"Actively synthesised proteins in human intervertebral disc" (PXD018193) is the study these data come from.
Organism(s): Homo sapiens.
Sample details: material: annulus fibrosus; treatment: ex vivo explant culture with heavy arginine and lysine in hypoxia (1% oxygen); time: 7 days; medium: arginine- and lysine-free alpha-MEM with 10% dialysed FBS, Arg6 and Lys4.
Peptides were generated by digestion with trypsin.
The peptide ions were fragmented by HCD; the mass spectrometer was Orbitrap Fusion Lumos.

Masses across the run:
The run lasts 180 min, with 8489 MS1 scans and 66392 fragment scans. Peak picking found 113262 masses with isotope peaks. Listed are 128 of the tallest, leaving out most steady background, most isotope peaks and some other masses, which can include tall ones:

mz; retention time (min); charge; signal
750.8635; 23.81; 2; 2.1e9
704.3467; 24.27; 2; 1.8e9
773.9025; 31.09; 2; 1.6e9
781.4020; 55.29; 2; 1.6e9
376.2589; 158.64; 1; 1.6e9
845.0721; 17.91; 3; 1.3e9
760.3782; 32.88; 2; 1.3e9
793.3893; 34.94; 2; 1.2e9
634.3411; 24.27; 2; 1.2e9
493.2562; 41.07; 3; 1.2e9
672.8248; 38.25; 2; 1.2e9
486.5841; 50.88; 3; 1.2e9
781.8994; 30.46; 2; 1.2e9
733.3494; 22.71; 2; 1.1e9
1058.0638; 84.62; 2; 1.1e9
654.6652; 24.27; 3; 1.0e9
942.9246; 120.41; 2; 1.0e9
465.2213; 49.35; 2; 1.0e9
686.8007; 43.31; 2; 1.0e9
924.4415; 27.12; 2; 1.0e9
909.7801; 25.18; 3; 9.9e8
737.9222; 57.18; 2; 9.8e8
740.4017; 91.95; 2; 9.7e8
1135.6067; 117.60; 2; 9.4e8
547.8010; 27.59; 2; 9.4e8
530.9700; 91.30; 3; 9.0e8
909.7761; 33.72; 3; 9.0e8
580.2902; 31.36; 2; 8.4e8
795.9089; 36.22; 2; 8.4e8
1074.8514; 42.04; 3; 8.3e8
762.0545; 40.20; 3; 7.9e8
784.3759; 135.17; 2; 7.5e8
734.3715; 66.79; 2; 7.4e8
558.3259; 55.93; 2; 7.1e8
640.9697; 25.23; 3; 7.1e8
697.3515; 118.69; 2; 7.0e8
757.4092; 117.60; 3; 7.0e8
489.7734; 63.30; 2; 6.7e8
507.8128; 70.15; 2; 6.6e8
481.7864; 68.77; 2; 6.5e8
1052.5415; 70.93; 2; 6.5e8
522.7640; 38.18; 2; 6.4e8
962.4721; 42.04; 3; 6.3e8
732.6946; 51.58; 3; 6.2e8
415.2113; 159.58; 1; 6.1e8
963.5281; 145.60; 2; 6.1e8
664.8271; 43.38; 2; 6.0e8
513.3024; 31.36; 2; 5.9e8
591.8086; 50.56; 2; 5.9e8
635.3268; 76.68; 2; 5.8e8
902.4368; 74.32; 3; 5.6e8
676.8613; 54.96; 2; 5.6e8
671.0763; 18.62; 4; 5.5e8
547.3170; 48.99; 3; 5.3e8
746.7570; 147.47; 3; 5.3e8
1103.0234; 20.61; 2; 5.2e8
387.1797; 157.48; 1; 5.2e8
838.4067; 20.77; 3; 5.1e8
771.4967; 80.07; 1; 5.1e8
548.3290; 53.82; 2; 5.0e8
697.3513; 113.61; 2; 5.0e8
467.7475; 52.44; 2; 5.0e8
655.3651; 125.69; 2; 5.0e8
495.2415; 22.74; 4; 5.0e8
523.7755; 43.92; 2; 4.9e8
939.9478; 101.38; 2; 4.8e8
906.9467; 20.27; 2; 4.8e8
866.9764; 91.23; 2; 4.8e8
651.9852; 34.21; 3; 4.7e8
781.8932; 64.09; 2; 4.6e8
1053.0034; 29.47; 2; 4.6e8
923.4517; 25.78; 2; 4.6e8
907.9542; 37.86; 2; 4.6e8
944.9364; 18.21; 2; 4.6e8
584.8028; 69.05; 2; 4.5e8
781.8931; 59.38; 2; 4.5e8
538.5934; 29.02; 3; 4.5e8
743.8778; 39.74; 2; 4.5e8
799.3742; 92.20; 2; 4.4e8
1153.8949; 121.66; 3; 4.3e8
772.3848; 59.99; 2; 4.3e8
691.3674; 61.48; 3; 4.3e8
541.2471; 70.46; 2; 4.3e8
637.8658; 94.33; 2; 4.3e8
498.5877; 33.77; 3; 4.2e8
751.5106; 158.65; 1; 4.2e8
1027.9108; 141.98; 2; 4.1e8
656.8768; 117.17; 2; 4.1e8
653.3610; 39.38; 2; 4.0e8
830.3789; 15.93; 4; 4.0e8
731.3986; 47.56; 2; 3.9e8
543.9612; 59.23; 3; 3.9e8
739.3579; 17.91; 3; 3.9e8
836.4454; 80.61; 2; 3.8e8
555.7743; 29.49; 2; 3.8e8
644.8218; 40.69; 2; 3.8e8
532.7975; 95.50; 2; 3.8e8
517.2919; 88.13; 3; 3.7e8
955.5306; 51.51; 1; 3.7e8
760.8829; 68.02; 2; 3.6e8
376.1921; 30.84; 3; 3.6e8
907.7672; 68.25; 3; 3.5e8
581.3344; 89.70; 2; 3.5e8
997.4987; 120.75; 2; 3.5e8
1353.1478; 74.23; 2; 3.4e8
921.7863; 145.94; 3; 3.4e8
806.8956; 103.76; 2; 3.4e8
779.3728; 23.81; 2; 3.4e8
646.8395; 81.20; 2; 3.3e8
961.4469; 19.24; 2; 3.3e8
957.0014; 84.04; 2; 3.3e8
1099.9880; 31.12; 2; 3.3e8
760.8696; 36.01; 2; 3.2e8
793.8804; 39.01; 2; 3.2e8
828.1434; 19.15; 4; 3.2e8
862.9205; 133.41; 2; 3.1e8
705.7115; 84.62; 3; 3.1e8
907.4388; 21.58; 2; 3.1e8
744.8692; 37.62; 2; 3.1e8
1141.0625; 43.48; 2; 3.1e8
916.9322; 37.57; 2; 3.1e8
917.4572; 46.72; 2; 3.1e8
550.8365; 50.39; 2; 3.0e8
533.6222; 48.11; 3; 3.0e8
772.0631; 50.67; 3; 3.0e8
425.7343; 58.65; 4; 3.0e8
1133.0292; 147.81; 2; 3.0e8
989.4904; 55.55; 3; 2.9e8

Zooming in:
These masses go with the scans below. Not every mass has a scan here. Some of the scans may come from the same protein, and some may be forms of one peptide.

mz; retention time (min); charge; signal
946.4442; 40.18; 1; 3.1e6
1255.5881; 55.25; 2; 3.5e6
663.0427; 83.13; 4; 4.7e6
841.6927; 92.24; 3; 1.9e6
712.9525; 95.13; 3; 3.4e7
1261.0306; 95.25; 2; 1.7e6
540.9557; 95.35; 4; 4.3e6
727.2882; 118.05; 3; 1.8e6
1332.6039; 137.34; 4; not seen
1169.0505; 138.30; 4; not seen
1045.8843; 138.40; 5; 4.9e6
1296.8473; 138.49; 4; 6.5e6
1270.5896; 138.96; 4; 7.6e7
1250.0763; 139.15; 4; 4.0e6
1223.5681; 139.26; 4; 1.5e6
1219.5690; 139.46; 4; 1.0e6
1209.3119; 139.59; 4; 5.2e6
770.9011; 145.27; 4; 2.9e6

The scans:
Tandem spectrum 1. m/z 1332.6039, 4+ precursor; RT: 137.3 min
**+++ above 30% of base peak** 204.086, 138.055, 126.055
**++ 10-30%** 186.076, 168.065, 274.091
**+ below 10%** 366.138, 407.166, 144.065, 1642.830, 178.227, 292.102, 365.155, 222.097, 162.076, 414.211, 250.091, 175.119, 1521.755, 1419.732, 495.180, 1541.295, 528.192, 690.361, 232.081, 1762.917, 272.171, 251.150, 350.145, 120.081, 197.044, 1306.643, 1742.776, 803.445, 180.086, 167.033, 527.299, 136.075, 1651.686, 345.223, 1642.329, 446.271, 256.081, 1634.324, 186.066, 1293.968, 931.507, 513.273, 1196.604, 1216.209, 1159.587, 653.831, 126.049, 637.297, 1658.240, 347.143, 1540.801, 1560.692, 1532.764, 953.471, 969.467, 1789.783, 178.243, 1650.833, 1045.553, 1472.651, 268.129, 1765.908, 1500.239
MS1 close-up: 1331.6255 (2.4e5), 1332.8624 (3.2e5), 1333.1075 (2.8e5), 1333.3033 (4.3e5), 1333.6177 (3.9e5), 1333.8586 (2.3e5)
Assignment: IHYLYLQNNFITELPVESFQN(HexNAc5Hex4NeuAc2)ATGLR via the M+1 peak 0.90
Source protein: Prolargin (PRELP, P51888)
Matched peaks: {"120.08": "Imm-F", "136.08": "Imm-Y", "138.06": "oxonium HexNAc fragment", "144.07": "oxonium HexNAc fragment", "168.07": "oxonium HexNAc-2H2O", "175.12": "y1", "186.08": "oxonium HexNAc-H2O", "204.09": "oxonium HexNAc", "251.15": "b2", "274.09": "oxonium NeuAc-H2O", "292.10": "oxonium NeuAc", "345.22": "y3", "366.14": "oxonium HexHexNAc", "414.21": "b3", "446.27": "y4", "527.30": "b4", "528.19": "oxonium Hex2HexNAc", "653.83": "b10^2", "690.36": "b5", "803.45": "b6", "931.51": "b7", "953.47": "Y4^4", "1045.55": "b8", "1159.59": "b9", "1306.64": "b10", "1419.73": "b11", "1540.80": "Y0^2", "1541.30": "Y0^2 isotope", "1642.33": "Y1^2", "1642.83": "Y1^2 isotope", "1762.92": "b14"}

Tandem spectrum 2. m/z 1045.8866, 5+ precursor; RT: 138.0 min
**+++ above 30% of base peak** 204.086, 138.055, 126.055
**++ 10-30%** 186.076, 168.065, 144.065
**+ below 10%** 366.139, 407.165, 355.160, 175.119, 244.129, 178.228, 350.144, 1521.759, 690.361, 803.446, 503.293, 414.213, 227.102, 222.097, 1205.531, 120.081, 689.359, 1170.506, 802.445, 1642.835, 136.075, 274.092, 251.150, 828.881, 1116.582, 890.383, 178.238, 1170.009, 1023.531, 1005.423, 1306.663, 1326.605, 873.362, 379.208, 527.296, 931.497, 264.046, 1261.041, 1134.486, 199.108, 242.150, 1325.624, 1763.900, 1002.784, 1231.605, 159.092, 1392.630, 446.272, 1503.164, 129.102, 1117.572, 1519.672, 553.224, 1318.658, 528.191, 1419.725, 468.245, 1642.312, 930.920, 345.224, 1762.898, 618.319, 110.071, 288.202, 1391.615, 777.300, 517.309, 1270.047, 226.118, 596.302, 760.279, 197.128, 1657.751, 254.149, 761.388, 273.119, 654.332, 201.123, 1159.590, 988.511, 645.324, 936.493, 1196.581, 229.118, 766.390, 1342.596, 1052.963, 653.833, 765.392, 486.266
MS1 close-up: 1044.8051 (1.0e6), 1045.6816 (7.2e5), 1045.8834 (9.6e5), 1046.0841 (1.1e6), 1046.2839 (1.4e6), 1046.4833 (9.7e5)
Assignment: unidentified

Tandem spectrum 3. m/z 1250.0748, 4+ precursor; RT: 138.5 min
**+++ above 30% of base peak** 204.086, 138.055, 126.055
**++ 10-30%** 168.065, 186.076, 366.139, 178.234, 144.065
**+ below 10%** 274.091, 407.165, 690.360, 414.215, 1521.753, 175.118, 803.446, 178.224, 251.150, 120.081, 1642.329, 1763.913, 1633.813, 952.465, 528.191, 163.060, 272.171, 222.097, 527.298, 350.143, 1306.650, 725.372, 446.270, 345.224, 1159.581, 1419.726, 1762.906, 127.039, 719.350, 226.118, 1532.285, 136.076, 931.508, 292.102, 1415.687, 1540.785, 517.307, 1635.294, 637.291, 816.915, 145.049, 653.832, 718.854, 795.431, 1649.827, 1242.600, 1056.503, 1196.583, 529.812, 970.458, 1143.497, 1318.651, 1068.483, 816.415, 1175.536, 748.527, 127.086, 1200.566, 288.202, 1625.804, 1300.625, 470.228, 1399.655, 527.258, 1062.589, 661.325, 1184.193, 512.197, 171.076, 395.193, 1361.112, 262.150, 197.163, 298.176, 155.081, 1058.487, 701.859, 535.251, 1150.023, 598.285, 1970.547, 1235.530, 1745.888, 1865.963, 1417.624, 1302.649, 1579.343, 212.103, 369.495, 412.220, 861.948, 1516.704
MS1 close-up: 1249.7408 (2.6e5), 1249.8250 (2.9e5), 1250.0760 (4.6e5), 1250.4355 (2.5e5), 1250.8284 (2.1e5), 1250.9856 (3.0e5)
Assignment: IHYLYLQNNFITELPVESFQNATGLR plus an N-glycan near 1915 Da; its composition is open, taking the precursor as the M+2 isotope peak 0.90
Source protein: Prolargin (PRELP, P51888)
Matched peaks: {"120.08": "Imm-F", "136.08": "Imm-Y", "138.06": "oxonium HexNAc fragment", "144.07": "oxonium HexNAc fragment", "168.07": "oxonium HexNAc-2H2O", "175.12": "y1", "186.08": "oxonium HexNAc-H2O", "204.09": "oxonium HexNAc", "251.15": "b2", "288.20": "y2", "345.22": "y3", "366.14": "oxonium HexHexNAc", "414.22": "b3", "446.27": "y4", "512.20": "oxonium HexHexNAcFuc", "517.31": "y5", "527.30": "b4", "528.19": "oxonium Hex2HexNAc", "653.83": "b10^2", "690.36": "b5", "701.86": "b11-NH3^2", "803.45": "b6", "816.42": "b13-H2O^2", "816.92": "b13-NH3^2", "931.51": "b7", "1159.58": "b9", "1306.65": "b10", "1419.73": "b11", "1540.79": "Y0^2", "1642.33": "Y1^2", "1649.83": "b13", "1745.89": "b14-NH3", "1762.91": "b14", "1763.91": "b14 isotope"}

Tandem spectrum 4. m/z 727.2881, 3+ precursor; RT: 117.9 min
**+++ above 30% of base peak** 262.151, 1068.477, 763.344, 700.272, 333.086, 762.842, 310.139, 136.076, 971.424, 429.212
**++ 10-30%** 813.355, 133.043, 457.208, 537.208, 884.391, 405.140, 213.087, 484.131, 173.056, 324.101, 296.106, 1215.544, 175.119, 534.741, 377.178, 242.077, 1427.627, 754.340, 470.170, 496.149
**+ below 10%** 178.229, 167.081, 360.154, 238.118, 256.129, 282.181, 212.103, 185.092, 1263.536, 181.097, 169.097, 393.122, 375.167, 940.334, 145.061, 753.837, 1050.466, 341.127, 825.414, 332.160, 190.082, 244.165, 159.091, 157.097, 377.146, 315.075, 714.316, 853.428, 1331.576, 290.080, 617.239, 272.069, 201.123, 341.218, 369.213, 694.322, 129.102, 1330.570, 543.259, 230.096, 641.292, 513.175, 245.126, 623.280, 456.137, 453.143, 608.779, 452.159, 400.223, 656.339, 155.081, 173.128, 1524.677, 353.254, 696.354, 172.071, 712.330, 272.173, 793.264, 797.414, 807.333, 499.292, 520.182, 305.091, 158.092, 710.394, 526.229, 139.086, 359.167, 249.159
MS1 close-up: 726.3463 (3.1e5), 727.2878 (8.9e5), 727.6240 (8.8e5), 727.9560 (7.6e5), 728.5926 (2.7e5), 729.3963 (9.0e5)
Assignment: (carb)-EC(cam)YC(cam)PPDFPSALYC(cam)DSR 0.90
Source protein: Prolargin (PRELP, P51888)
Matched peaks: {"133.04": "Imm-C(cam)", "136.08": "Imm-Y", "145.06": "a1", "157.10": "internal PS-CO", "158.09": "y1-NH3", "167.08": "internal PS-H2O", "173.06": "b1", "175.12": "y1", "185.09": "internal PS", "213.09": "internal PD", "238.12": "internal PSA-H2O", "245.13": "y2-NH3", "256.13": "internal PSA", "262.15": "y2", "296.11": "internal C(cam)Y-CO", "305.09": "a2", "310.14": "internal PPD", "315.08": "b2-H2O", "324.10": "internal C(cam)Y", "332.16": "internal FPS", "333.09": "b2", "359.17": "y3-H2O", "360.15": "y3-NH3", "369.21": "internal PSAL", "377.18": "y3", "457.21": "internal PPDF", "470.17": "internal C(cam)PPD", "484.13": "internal C(cam)YC(cam)", "496.15": "b3", "520.18": "y4-NH3", "526.23": "y9-NH3^2", "534.74": "y9^2", "537.21": "y4", "641.29": "internal PPDFPS", "700.27": "y5", "714.32": "y12^2", "753.84": "y13-H2O^2", "754.34": "y13-H2O^2 isotope", "762.84": "y13^2", "763.34": "y13^2 isotope", "813.36": "y6", "884.39": "y7", "971.42": "y8", "1050.47": "y9-H2O", "1068.48": "y9", "1215.54": "y10", "1330.57": "y11", "1331.58": "y11 isotope", "1427.63": "y12", "1524.68": "y13"}

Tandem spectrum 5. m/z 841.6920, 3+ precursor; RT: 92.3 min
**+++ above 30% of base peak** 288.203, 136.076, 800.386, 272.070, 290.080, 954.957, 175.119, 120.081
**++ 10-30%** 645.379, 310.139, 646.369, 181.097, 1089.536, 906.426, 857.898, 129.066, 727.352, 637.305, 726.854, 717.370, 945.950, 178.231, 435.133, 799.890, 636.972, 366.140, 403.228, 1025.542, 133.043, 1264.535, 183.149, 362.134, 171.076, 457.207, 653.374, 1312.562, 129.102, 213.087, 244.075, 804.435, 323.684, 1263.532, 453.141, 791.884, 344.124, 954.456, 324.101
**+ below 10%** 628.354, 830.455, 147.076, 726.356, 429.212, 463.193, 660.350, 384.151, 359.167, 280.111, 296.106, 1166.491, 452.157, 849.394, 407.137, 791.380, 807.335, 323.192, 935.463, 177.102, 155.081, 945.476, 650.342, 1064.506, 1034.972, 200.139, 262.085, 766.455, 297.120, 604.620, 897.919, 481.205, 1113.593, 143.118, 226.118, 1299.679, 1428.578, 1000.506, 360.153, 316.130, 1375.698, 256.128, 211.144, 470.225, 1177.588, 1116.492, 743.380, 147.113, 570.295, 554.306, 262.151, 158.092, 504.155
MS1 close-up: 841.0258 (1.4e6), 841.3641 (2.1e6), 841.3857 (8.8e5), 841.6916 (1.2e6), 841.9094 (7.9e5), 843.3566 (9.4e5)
Assignment: EC(cam)YC(cam)PPDFPSALYC(cam)DSRN(deam)LR via the M+2 peak 0.85
Source protein: Prolargin (PRELP, P51888)
Matched peaks: {"120.08": "Imm-F", "133.04": "Imm-C(cam)", "136.08": "Imm-Y", "158.09": "y1-NH3", "175.12": "y1", "213.09": "internal PD", "256.13": "internal PSA", "262.09": "a2", "272.07": "b2-H2O", "288.20": "y2", "290.08": "b2", "296.11": "internal C(cam)Y-CO", "310.14": "internal PPD", "323.68": "y5^2", "324.10": "internal C(cam)Y", "359.17": "internal DSR", "360.15": "internal PDF", "403.23": "y3", "435.13": "b3-H2O", "453.14": "b3", "457.21": "internal PPDF", "628.35": "y5-H2O", "646.37": "y5", "726.85": "y12^2", "727.35": "y12^2 isotope", "743.38": "y6-H2O", "791.38": "y13-H2O^2", "791.88": "y13-NH3^2", "800.39": "y13^2", "849.39": "y14-NH3^2", "857.90": "y14^2", "897.92": "y15-NH3^2", "906.43": "y15^2", "945.95": "y16-H2O^2", "954.96": "y16^2", "1034.97": "y17^2", "1116.49": "y18^2"}

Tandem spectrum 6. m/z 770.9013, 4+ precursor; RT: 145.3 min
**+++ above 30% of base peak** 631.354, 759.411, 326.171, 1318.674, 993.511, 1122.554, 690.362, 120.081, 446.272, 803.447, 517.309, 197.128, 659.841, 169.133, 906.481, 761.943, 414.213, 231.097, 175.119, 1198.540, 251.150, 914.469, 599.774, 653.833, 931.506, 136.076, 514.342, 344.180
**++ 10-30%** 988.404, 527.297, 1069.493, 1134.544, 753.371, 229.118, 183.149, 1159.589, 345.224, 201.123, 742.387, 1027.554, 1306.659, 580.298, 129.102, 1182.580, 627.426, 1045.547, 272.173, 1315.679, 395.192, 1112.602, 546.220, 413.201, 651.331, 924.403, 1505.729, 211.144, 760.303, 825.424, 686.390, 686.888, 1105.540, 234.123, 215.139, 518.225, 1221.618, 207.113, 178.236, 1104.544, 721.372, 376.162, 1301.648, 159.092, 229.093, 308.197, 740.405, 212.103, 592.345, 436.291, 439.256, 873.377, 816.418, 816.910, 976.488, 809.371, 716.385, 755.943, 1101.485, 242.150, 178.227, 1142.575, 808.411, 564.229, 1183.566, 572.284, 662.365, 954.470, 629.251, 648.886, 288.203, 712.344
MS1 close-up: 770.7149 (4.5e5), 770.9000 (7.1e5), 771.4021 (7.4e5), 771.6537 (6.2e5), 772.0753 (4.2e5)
Assignment: IHYLYLQNNFITELPVESFQNATGLR 0.99
Source protein: Prolargin (PRELP, P51888)
Matched peaks: {"120.08": "Imm-F", "136.08": "Imm-Y", "169.13": "internal PV-CO", "175.12": "y1", "183.15": "internal LP-CO", "197.13": "internal PV", "201.12": "internal VE-CO", "211.14": "internal LP", "215.14": "internal IT", "229.09": "internal NN", "229.12": "internal VE", "231.10": "internal TE", "242.15": "internal LQ", "251.15": "b2", "288.20": "y2", "326.17": "internal PVE", "344.18": "internal ITE", "345.22": "y3", "376.16": "internal NNF", "413.20": "internal PVES", "414.21": "b3", "439.26": "internal ELPV", "446.27": "y4", "517.31": "y5", "527.30": "b4", "580.30": "b9^2", "631.35": "y6", "651.33": "y12-NH3^2", "653.83": "b10^2", "659.84": "y12^2", "662.37": "a5", "690.36": "b5", "716.39": "y13^2", "742.39": "y7-NH3", "759.41": "y7", "803.45": "b6", "816.42": "b13-H2O^2", "816.91": "b13-NH3^2", "825.42": "b13^2", "906.48": "y8", "914.47": "b7-NH3", "931.51": "b7", "976.49": "y9-NH3", "993.51": "y9", "1045.55": "b8", "1104.54": "y10-H2O", "1105.54": "y10-H2O isotope", "1122.55": "y10", "1159.59": "b9", "1221.62": "y11", "1301.65": "y12-NH3", "1306.66": "b10", "1318.67": "y12"}

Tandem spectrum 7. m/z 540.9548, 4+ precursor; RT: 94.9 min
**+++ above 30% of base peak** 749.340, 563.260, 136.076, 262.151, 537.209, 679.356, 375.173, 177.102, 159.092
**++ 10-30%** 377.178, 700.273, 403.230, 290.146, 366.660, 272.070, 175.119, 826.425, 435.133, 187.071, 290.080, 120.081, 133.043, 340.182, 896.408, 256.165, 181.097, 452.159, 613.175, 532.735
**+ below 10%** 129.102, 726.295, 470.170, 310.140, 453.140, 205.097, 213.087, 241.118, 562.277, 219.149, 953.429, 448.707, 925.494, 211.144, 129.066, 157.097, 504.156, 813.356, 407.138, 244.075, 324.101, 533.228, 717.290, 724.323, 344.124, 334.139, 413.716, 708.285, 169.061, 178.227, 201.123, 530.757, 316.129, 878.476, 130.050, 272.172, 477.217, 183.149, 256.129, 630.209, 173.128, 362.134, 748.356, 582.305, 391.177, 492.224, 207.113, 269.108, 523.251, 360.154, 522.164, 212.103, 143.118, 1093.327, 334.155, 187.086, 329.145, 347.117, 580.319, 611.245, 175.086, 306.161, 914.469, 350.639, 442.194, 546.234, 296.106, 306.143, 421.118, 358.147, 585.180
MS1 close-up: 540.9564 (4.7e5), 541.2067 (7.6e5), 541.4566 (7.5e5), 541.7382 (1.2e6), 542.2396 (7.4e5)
Compared with scan 4, the neutral mass is about 19.05 Da lighter. The peaks in common include scan 4's y1, y2, y3, y4, y5 and y6.
Assignment: EC(cam)YC(cam)PPDFPSALYC(cam)DSR and an aluminium ion in place of three protons (+23.958 Da), position not fixed by the fragments 0.90
Source protein: Prolargin (PRELP, P51888)
Matched peaks: {"120.08": "Imm-F", "133.04": "Imm-C(cam)", "136.08": "Imm-Y", "175.12": "y1", "256.13": "internal PSA", "262.15": "y2", "269.11": "y4^2", "272.07": "b2-H2O", "290.08": "b2", "350.64": "y5^2", "360.15": "y3-NH3", "377.18": "y3", "435.13": "b3-H2O", "453.14": "b3", "537.21": "y4", "585.18": "a4", "613.18": "b4", "700.27": "y5", "717.29": "y12-H2O^2", "726.30": "y12^2", "813.36": "y6", "1093.33": "b8"}

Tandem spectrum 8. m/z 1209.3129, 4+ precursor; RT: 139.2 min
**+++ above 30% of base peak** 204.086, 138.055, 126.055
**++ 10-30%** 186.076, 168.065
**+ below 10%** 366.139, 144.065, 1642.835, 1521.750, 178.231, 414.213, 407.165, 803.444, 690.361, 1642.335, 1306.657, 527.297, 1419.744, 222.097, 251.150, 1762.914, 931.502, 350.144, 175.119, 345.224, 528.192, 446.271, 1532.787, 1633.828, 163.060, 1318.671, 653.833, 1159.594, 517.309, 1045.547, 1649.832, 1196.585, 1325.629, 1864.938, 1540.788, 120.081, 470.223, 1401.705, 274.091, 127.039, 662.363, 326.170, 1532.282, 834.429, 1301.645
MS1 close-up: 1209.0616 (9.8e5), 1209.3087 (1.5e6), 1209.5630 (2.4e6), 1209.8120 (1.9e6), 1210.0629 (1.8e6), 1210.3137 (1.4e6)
Assignment: IHYLYLQNNFITELPVESFQNATGLR, glycosylated (about 1753 Da of glycan, composition uncertain), taking the precursor as the M+1 isotope peak 0.90
Source protein: Prolargin (PRELP, P51888)
Matched peaks: {"120.08": "Imm-F", "138.06": "oxonium HexNAc fragment", "144.07": "oxonium HexNAc fragment", "168.07": "oxonium HexNAc-2H2O", "175.12": "y1", "186.08": "oxonium HexNAc-H2O", "204.09": "oxonium HexNAc", "251.15": "b2", "326.17": "internal PVE", "345.22": "y3", "366.14": "oxonium HexHexNAc", "414.21": "b3", "446.27": "y4", "517.31": "y5", "527.30": "b4", "528.19": "oxonium Hex2HexNAc", "653.83": "b10^2", "662.36": "a5", "690.36": "b5", "803.44": "b6", "931.50": "b7", "1045.55": "b8", "1159.59": "b9", "1301.65": "y12-NH3", "1306.66": "b10", "1318.67": "y12", "1419.74": "b11", "1540.79": "Y0^2", "1642.34": "Y1^2", "1642.84": "Y1^2 isotope", "1649.83": "b13", "1762.91": "b14"}

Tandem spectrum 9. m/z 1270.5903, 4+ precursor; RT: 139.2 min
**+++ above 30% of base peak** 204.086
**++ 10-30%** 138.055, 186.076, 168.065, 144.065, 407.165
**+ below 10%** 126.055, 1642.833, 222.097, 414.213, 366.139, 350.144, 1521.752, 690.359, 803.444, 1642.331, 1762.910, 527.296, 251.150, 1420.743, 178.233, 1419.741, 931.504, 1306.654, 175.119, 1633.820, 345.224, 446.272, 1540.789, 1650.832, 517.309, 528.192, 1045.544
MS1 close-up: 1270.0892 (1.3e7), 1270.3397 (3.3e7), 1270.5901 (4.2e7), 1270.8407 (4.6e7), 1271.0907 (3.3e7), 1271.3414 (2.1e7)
Assignment: IHYLYLQNNFITELPVESFQNATGLR, glycosylated (about 1997 Da of glycan, composition uncertain), taking the precursor as the M+2 isotope peak 0.90
Source protein: Prolargin (PRELP, P51888)
Matched peaks: {"138.06": "oxonium HexNAc fragment", "144.07": "oxonium HexNAc fragment", "168.07": "oxonium HexNAc-2H2O", "175.12": "y1", "186.08": "oxonium HexNAc-H2O", "204.09": "oxonium HexNAc", "251.15": "b2", "345.22": "y3", "366.14": "oxonium HexHexNAc", "414.21": "b3", "446.27": "y4", "517.31": "y5", "527.30": "b4", "528.19": "oxonium Hex2HexNAc", "690.36": "b5", "803.44": "b6", "931.50": "b7", "1045.54": "b8", "1306.65": "b10", "1419.74": "b11", "1420.74": "b11 isotope", "1540.79": "Y0^2", "1642.33": "Y1^2", "1642.83": "Y1^2 isotope", "1762.91": "b14"}

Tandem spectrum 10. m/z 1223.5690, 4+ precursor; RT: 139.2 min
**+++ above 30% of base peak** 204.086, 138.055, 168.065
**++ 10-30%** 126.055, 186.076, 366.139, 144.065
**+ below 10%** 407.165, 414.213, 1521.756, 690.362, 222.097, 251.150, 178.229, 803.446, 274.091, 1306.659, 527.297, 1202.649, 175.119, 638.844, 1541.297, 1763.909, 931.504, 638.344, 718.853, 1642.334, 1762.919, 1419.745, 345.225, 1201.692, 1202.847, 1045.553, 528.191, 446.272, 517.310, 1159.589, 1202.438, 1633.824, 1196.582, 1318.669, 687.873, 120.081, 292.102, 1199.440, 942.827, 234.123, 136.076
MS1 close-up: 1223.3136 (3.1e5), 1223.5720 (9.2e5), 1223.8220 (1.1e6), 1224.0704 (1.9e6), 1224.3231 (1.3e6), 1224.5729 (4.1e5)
Assignment: no confident match

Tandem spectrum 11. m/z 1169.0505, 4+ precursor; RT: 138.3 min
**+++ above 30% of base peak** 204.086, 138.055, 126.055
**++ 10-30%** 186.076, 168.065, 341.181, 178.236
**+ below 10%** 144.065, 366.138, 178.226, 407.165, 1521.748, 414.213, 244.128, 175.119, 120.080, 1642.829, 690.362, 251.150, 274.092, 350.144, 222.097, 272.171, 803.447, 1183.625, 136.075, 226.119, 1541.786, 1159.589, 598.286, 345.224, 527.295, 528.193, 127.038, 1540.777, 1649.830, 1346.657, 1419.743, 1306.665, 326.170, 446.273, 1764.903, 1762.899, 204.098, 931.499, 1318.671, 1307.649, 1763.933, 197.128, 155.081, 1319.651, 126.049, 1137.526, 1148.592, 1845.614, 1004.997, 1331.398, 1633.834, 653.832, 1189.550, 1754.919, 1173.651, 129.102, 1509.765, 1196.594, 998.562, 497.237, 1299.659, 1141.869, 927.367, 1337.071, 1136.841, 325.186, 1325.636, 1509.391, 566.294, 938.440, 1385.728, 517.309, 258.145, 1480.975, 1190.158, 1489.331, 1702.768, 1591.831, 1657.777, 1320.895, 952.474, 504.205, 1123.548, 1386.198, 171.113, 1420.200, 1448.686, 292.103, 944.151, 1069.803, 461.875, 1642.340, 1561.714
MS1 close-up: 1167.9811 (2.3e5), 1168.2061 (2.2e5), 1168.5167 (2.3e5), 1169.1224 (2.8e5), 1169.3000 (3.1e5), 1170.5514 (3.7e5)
Assignment: no peptide assigned

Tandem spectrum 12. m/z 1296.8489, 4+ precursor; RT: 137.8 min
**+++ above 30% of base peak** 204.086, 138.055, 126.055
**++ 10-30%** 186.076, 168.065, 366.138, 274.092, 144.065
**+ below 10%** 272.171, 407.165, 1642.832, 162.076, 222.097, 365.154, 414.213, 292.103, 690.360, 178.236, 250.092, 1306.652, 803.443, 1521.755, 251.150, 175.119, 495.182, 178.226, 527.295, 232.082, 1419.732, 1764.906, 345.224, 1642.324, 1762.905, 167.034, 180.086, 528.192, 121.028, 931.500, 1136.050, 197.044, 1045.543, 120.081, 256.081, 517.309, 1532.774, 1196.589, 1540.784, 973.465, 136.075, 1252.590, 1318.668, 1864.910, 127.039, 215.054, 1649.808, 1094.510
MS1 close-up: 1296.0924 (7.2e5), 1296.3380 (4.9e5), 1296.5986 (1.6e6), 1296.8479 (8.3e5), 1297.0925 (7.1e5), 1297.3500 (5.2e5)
Assignment: IHYLYLQNNFITELPVESFQNATGLR with an N-glycan of about 2102 Da, composition not settled, taking the precursor as the M+2 isotope peak 0.90
Source protein: Prolargin (PRELP, P51888)
Matched peaks: {"120.08": "Imm-F", "136.08": "Imm-Y", "138.06": "oxonium HexNAc fragment", "144.07": "oxonium HexNAc fragment", "168.07": "oxonium HexNAc-2H2O", "175.12": "y1", "186.08": "oxonium HexNAc-H2O", "204.09": "oxonium HexNAc", "251.15": "b2", "345.22": "y3", "366.14": "oxonium HexHexNAc", "414.21": "b3", "517.31": "y5", "527.30": "b4", "528.19": "oxonium Hex2HexNAc", "690.36": "b5", "803.44": "b6", "931.50": "b7", "1045.54": "b8", "1306.65": "b10", "1318.67": "y12", "1419.73": "b11", "1540.78": "Y0^2", "1642.32": "Y1^2", "1642.83": "Y1^2 isotope", "1762.91": "b14"}

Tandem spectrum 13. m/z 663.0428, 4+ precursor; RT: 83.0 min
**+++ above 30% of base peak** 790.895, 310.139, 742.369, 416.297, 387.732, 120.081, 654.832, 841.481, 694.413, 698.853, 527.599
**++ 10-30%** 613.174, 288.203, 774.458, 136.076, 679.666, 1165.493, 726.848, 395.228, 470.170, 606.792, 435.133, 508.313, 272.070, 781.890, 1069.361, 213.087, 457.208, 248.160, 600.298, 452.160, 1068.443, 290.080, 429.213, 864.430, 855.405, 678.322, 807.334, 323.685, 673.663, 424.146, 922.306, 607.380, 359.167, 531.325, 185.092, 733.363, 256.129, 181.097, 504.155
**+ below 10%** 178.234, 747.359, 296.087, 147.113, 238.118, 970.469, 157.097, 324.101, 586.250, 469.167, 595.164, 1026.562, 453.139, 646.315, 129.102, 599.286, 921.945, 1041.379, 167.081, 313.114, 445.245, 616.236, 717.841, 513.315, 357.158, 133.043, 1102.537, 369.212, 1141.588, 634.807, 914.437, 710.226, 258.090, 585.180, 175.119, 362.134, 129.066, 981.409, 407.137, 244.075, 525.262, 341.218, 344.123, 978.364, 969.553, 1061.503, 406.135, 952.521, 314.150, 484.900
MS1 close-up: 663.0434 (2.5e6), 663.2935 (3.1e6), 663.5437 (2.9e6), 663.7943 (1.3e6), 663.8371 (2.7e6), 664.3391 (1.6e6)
Compared with scan 7, this peptide measures about 488.35 Da heavier. Shared peaks include that scan's b2, b3 and b4. Moved by the same mass, divided by the ion's charge: scan 7's y12^2 to 970.47 (y16^2 here).
Assignment: EC(cam)YC(cam)PPDFPSALYC(cam)DSRN(deam)LRK 0.99
Source protein: Prolargin (PRELP, P51888)
Matched peaks: {"120.08": "Imm-F", "129.10": "y1-H2O", "133.04": "Imm-C(cam)", "136.08": "Imm-Y", "147.11": "y1", "157.10": "internal PS-CO", "167.08": "internal PS-H2O", "185.09": "internal PS", "213.09": "internal PD", "238.12": "internal PSA-H2O", "256.13": "internal PSA", "258.09": "internal C(cam)P", "272.07": "b2-H2O", "290.08": "b2", "310.14": "internal PPD", "324.10": "internal C(cam)Y", "359.17": "internal DSR", "369.21": "internal PSAL", "387.73": "y6^2", "416.30": "y3", "435.13": "b3-H2O", "445.25": "y7^2", "453.14": "b3", "457.21": "internal PPDF", "470.17": "internal C(cam)PPD", "513.32": "y4-H2O", "525.26": "y8^2", "527.60": "y13^3", "531.33": "y4", "585.18": "a4", "595.16": "b4-H2O", "606.79": "y9^2", "613.17": "b4", "679.67": "y17^3", "698.85": "y11^2", "710.23": "b5", "733.36": "y12-H2O^2", "742.37": "y12^2", "774.46": "y6", "781.89": "y13-H2O^2", "790.90": "y13^2", "864.43": "y14^2", "921.95": "y15^2", "922.31": "b7", "970.47": "y16^2"}

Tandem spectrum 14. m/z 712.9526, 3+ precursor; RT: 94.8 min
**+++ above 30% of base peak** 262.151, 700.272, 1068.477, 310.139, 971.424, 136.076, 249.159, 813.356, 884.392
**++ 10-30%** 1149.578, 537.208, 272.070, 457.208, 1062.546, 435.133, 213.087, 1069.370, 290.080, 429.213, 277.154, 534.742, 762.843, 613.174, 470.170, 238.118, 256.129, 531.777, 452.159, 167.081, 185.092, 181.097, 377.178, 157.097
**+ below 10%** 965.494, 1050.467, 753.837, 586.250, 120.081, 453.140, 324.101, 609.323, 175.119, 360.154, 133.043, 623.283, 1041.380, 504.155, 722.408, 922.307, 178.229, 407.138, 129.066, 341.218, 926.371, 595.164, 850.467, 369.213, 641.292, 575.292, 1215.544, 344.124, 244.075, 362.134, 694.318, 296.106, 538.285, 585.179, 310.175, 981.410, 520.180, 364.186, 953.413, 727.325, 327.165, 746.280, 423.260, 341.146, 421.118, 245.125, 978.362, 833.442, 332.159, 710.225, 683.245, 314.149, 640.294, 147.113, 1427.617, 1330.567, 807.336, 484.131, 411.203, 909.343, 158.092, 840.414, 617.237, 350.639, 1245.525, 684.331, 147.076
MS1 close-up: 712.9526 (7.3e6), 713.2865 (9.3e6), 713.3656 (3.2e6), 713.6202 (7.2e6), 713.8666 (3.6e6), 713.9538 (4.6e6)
Compared with scan 7, this peptide measures about 23.95 Da lighter. Recurring here: scan 7's b4, y1, y2, y3, y4, y5, y5^2 and y6. Shifted by that mass: scan 7's b8 to 1069.37.
Assignment: EC(cam)YC(cam)PPDFPSALYC(cam)DSR 0.99
Source protein: Prolargin (PRELP, P51888)
Matched peaks: {"120.08": "Imm-F", "133.04": "Imm-C(cam)", "136.08": "Imm-Y", "157.10": "internal PS-CO", "158.09": "y1-NH3", "167.08": "internal PS-H2O", "175.12": "y1", "185.09": "internal PS", "213.09": "internal PD", "238.12": "internal PSA-H2O", "245.13": "y2-NH3", "249.16": "internal LY-CO", "256.13": "internal PSA", "262.15": "y2", "272.07": "b2-H2O", "277.15": "internal LY", "290.08": "b2", "296.11": "internal C(cam)Y-CO", "310.14": "internal PPD", "314.15": "internal FPS-H2O", "324.10": "internal C(cam)Y", "332.16": "internal FPS", "350.64": "y5^2", "360.15": "y3-NH3", "369.21": "internal PSAL", "377.18": "y3", "435.13": "b3-H2O", "453.14": "b3", "457.21": "internal PPDF", "470.17": "internal C(cam)PPD", "484.13": "internal C(cam)YC(cam)", "520.18": "y4-NH3", "534.74": "y9^2", "537.21": "y4", "585.18": "a4", "595.16": "b4-H2O", "613.17": "b4", "641.29": "internal PPDFPS", "683.25": "y5-NH3", "700.27": "y5", "710.23": "b5", "753.84": "y13-H2O^2", "762.84": "y13^2", "813.36": "y6", "884.39": "y7", "922.31": "b7", "953.41": "y8-H2O", "971.42": "y8", "1041.38": "a8", "1050.47": "y9-H2O", "1068.48": "y9", "1069.37": "b8", "1215.54": "y10", "1330.57": "y11", "1427.62": "y12"}

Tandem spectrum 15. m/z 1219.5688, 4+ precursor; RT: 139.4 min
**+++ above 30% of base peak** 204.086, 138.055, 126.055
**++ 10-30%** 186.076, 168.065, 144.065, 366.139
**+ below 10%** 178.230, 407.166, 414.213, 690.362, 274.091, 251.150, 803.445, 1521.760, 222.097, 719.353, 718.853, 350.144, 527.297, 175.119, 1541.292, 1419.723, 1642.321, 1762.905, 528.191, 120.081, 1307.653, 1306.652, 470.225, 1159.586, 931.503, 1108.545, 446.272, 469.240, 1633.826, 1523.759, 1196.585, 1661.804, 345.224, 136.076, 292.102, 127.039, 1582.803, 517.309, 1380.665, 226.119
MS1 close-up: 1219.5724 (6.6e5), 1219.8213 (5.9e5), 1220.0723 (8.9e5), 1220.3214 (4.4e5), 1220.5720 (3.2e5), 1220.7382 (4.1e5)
Assignment: not identified

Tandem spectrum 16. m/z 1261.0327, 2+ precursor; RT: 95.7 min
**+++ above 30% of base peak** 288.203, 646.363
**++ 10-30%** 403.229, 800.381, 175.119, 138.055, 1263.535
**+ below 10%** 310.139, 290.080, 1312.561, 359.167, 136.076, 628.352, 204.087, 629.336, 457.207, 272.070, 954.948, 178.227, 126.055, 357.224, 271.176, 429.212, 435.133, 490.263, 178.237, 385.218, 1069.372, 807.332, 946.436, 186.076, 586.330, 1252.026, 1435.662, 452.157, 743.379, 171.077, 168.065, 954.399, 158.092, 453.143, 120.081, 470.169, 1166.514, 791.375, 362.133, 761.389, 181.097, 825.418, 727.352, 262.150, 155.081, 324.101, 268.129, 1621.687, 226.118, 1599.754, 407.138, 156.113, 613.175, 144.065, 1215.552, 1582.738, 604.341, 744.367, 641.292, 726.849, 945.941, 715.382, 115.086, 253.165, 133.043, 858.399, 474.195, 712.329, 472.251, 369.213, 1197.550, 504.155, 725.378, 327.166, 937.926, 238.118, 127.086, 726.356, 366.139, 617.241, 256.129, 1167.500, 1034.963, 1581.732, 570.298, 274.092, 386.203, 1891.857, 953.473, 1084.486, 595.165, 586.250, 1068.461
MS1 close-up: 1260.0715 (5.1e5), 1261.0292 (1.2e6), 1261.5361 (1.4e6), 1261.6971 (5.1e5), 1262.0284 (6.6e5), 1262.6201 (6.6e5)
Against scan 13, this peptide measures about 128.09 Da lighter. The peaks in common include scan 13's b2, b3 and b4. Moved by the same mass, divided by the ion's charge: that scan's y3 to 288.20 (y2 here), y4 to 403.23 (y3 here), y6 to 646.36 (y5 here), y13^2 to 726.85 (y12^2 here), y14^2 to 800.38 (y13^2 here).
Assignment: EC(cam)YC(cam)PPDFPSALYC(cam)DSRN(deam)LR 0.99
Source protein: Prolargin (PRELP, P51888)
Matched peaks: {"120.08": "Imm-F", "133.04": "Imm-C(cam)", "136.08": "Imm-Y", "158.09": "y1-NH3", "175.12": "y1", "238.12": "internal PSA-H2O", "256.13": "internal PSA", "271.18": "y2-NH3", "272.07": "b2-H2O", "288.20": "y2", "290.08": "b2", "310.14": "internal PPD", "324.10": "internal C(cam)Y", "359.17": "internal DSR", "369.21": "internal PSAL", "385.22": "y3-H2O", "386.20": "y3-NH3", "403.23": "y3", "435.13": "b3-H2O", "453.14": "b3", "457.21": "internal PPDF", "470.17": "internal C(cam)PPD", "472.25": "internal SRN(deam)L", "474.20": "internal DSRN(deam)", "595.17": "b4-H2O", "613.18": "b4", "628.35": "y5-H2O", "629.34": "y5-NH3", "641.29": "internal PPDFPS", "646.36": "y5", "726.85": "y12^2", "727.35": "y12^2 isotope", "743.38": "y6-H2O", "744.37": "y6-NH3", "761.39": "y6", "791.38": "y13-H2O^2", "800.38": "y13^2", "945.94": "y16-H2O^2", "946.44": "y16-NH3^2", "954.95": "y16^2", "1034.96": "y17^2", "1069.37": "b8", "1084.49": "y8", "1252.03": "parent-H2O^2", "1435.66": "y12-NH3", "1581.73": "y13-H2O", "1582.74": "y13-NH3", "1599.75": "y13", "1891.86": "y16-NH3"}

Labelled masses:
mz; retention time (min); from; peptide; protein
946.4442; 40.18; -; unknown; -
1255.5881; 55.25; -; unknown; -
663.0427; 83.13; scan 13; EC(cam)YC(cam)PPDFPSALYC(cam)DSRN(deam)LRK; PRELP
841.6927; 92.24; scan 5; EC(cam)YC(cam)PPDFPSALYC(cam)DSRN(deam)LR via the M+2 peak; PRELP
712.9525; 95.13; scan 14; EC(cam)YC(cam)PPDFPSALYC(cam)DSR; PRELP
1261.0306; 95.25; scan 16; EC(cam)YC(cam)PPDFPSALYC(cam)DSRN(deam)LR; PRELP
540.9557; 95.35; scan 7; EC(cam)YC(cam)PPDFPSALYC(cam)DSR with an aluminium ion in place of three protons (+23.958 Da); the site is not settled; PRELP
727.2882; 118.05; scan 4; (carb)-EC(cam)YC(cam)PPDFPSALYC(cam)DSR; PRELP
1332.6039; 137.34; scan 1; IHYLYLQNNFITELPVESFQN(HexNAc5Hex4NeuAc2)ATGLR via the M+1 peak; PRELP
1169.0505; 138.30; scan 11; unknown; -
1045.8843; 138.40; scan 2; unknown; -
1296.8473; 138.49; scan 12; IHYLYLQNNFITELPVESFQNATGLR, glycosylated (about 2102 Da of glycan, composition uncertain), taking the precursor as the M+2 isotope peak; PRELP
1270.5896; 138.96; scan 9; IHYLYLQNNFITELPVESFQNATGLR, glycosylated (about 1997 Da of glycan, composition uncertain), taking the precursor as the M+2 isotope peak; PRELP
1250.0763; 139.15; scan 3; IHYLYLQNNFITELPVESFQNATGLR, glycosylated (about 1915 Da of glycan, composition uncertain), taking the precursor as the M+2 isotope peak; PRELP
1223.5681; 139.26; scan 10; unknown; -
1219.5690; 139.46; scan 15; unknown; -
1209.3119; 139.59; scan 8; IHYLYLQNNFITELPVESFQNATGLR with an N-glycan of about 1753 Da, composition not settled, taking the precursor as the M+1 isotope peak; PRELP
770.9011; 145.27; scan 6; IHYLYLQNNFITELPVESFQNATGLR; PRELP

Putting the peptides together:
- Scans 1, 3, 4, 5, 6, 7, 8, 9, 12, 13, 14 and 16: 4 peptides of Prolargin (PRELP, P51888). These scans cover residues 76-96 and 104-129 of its 382 residues.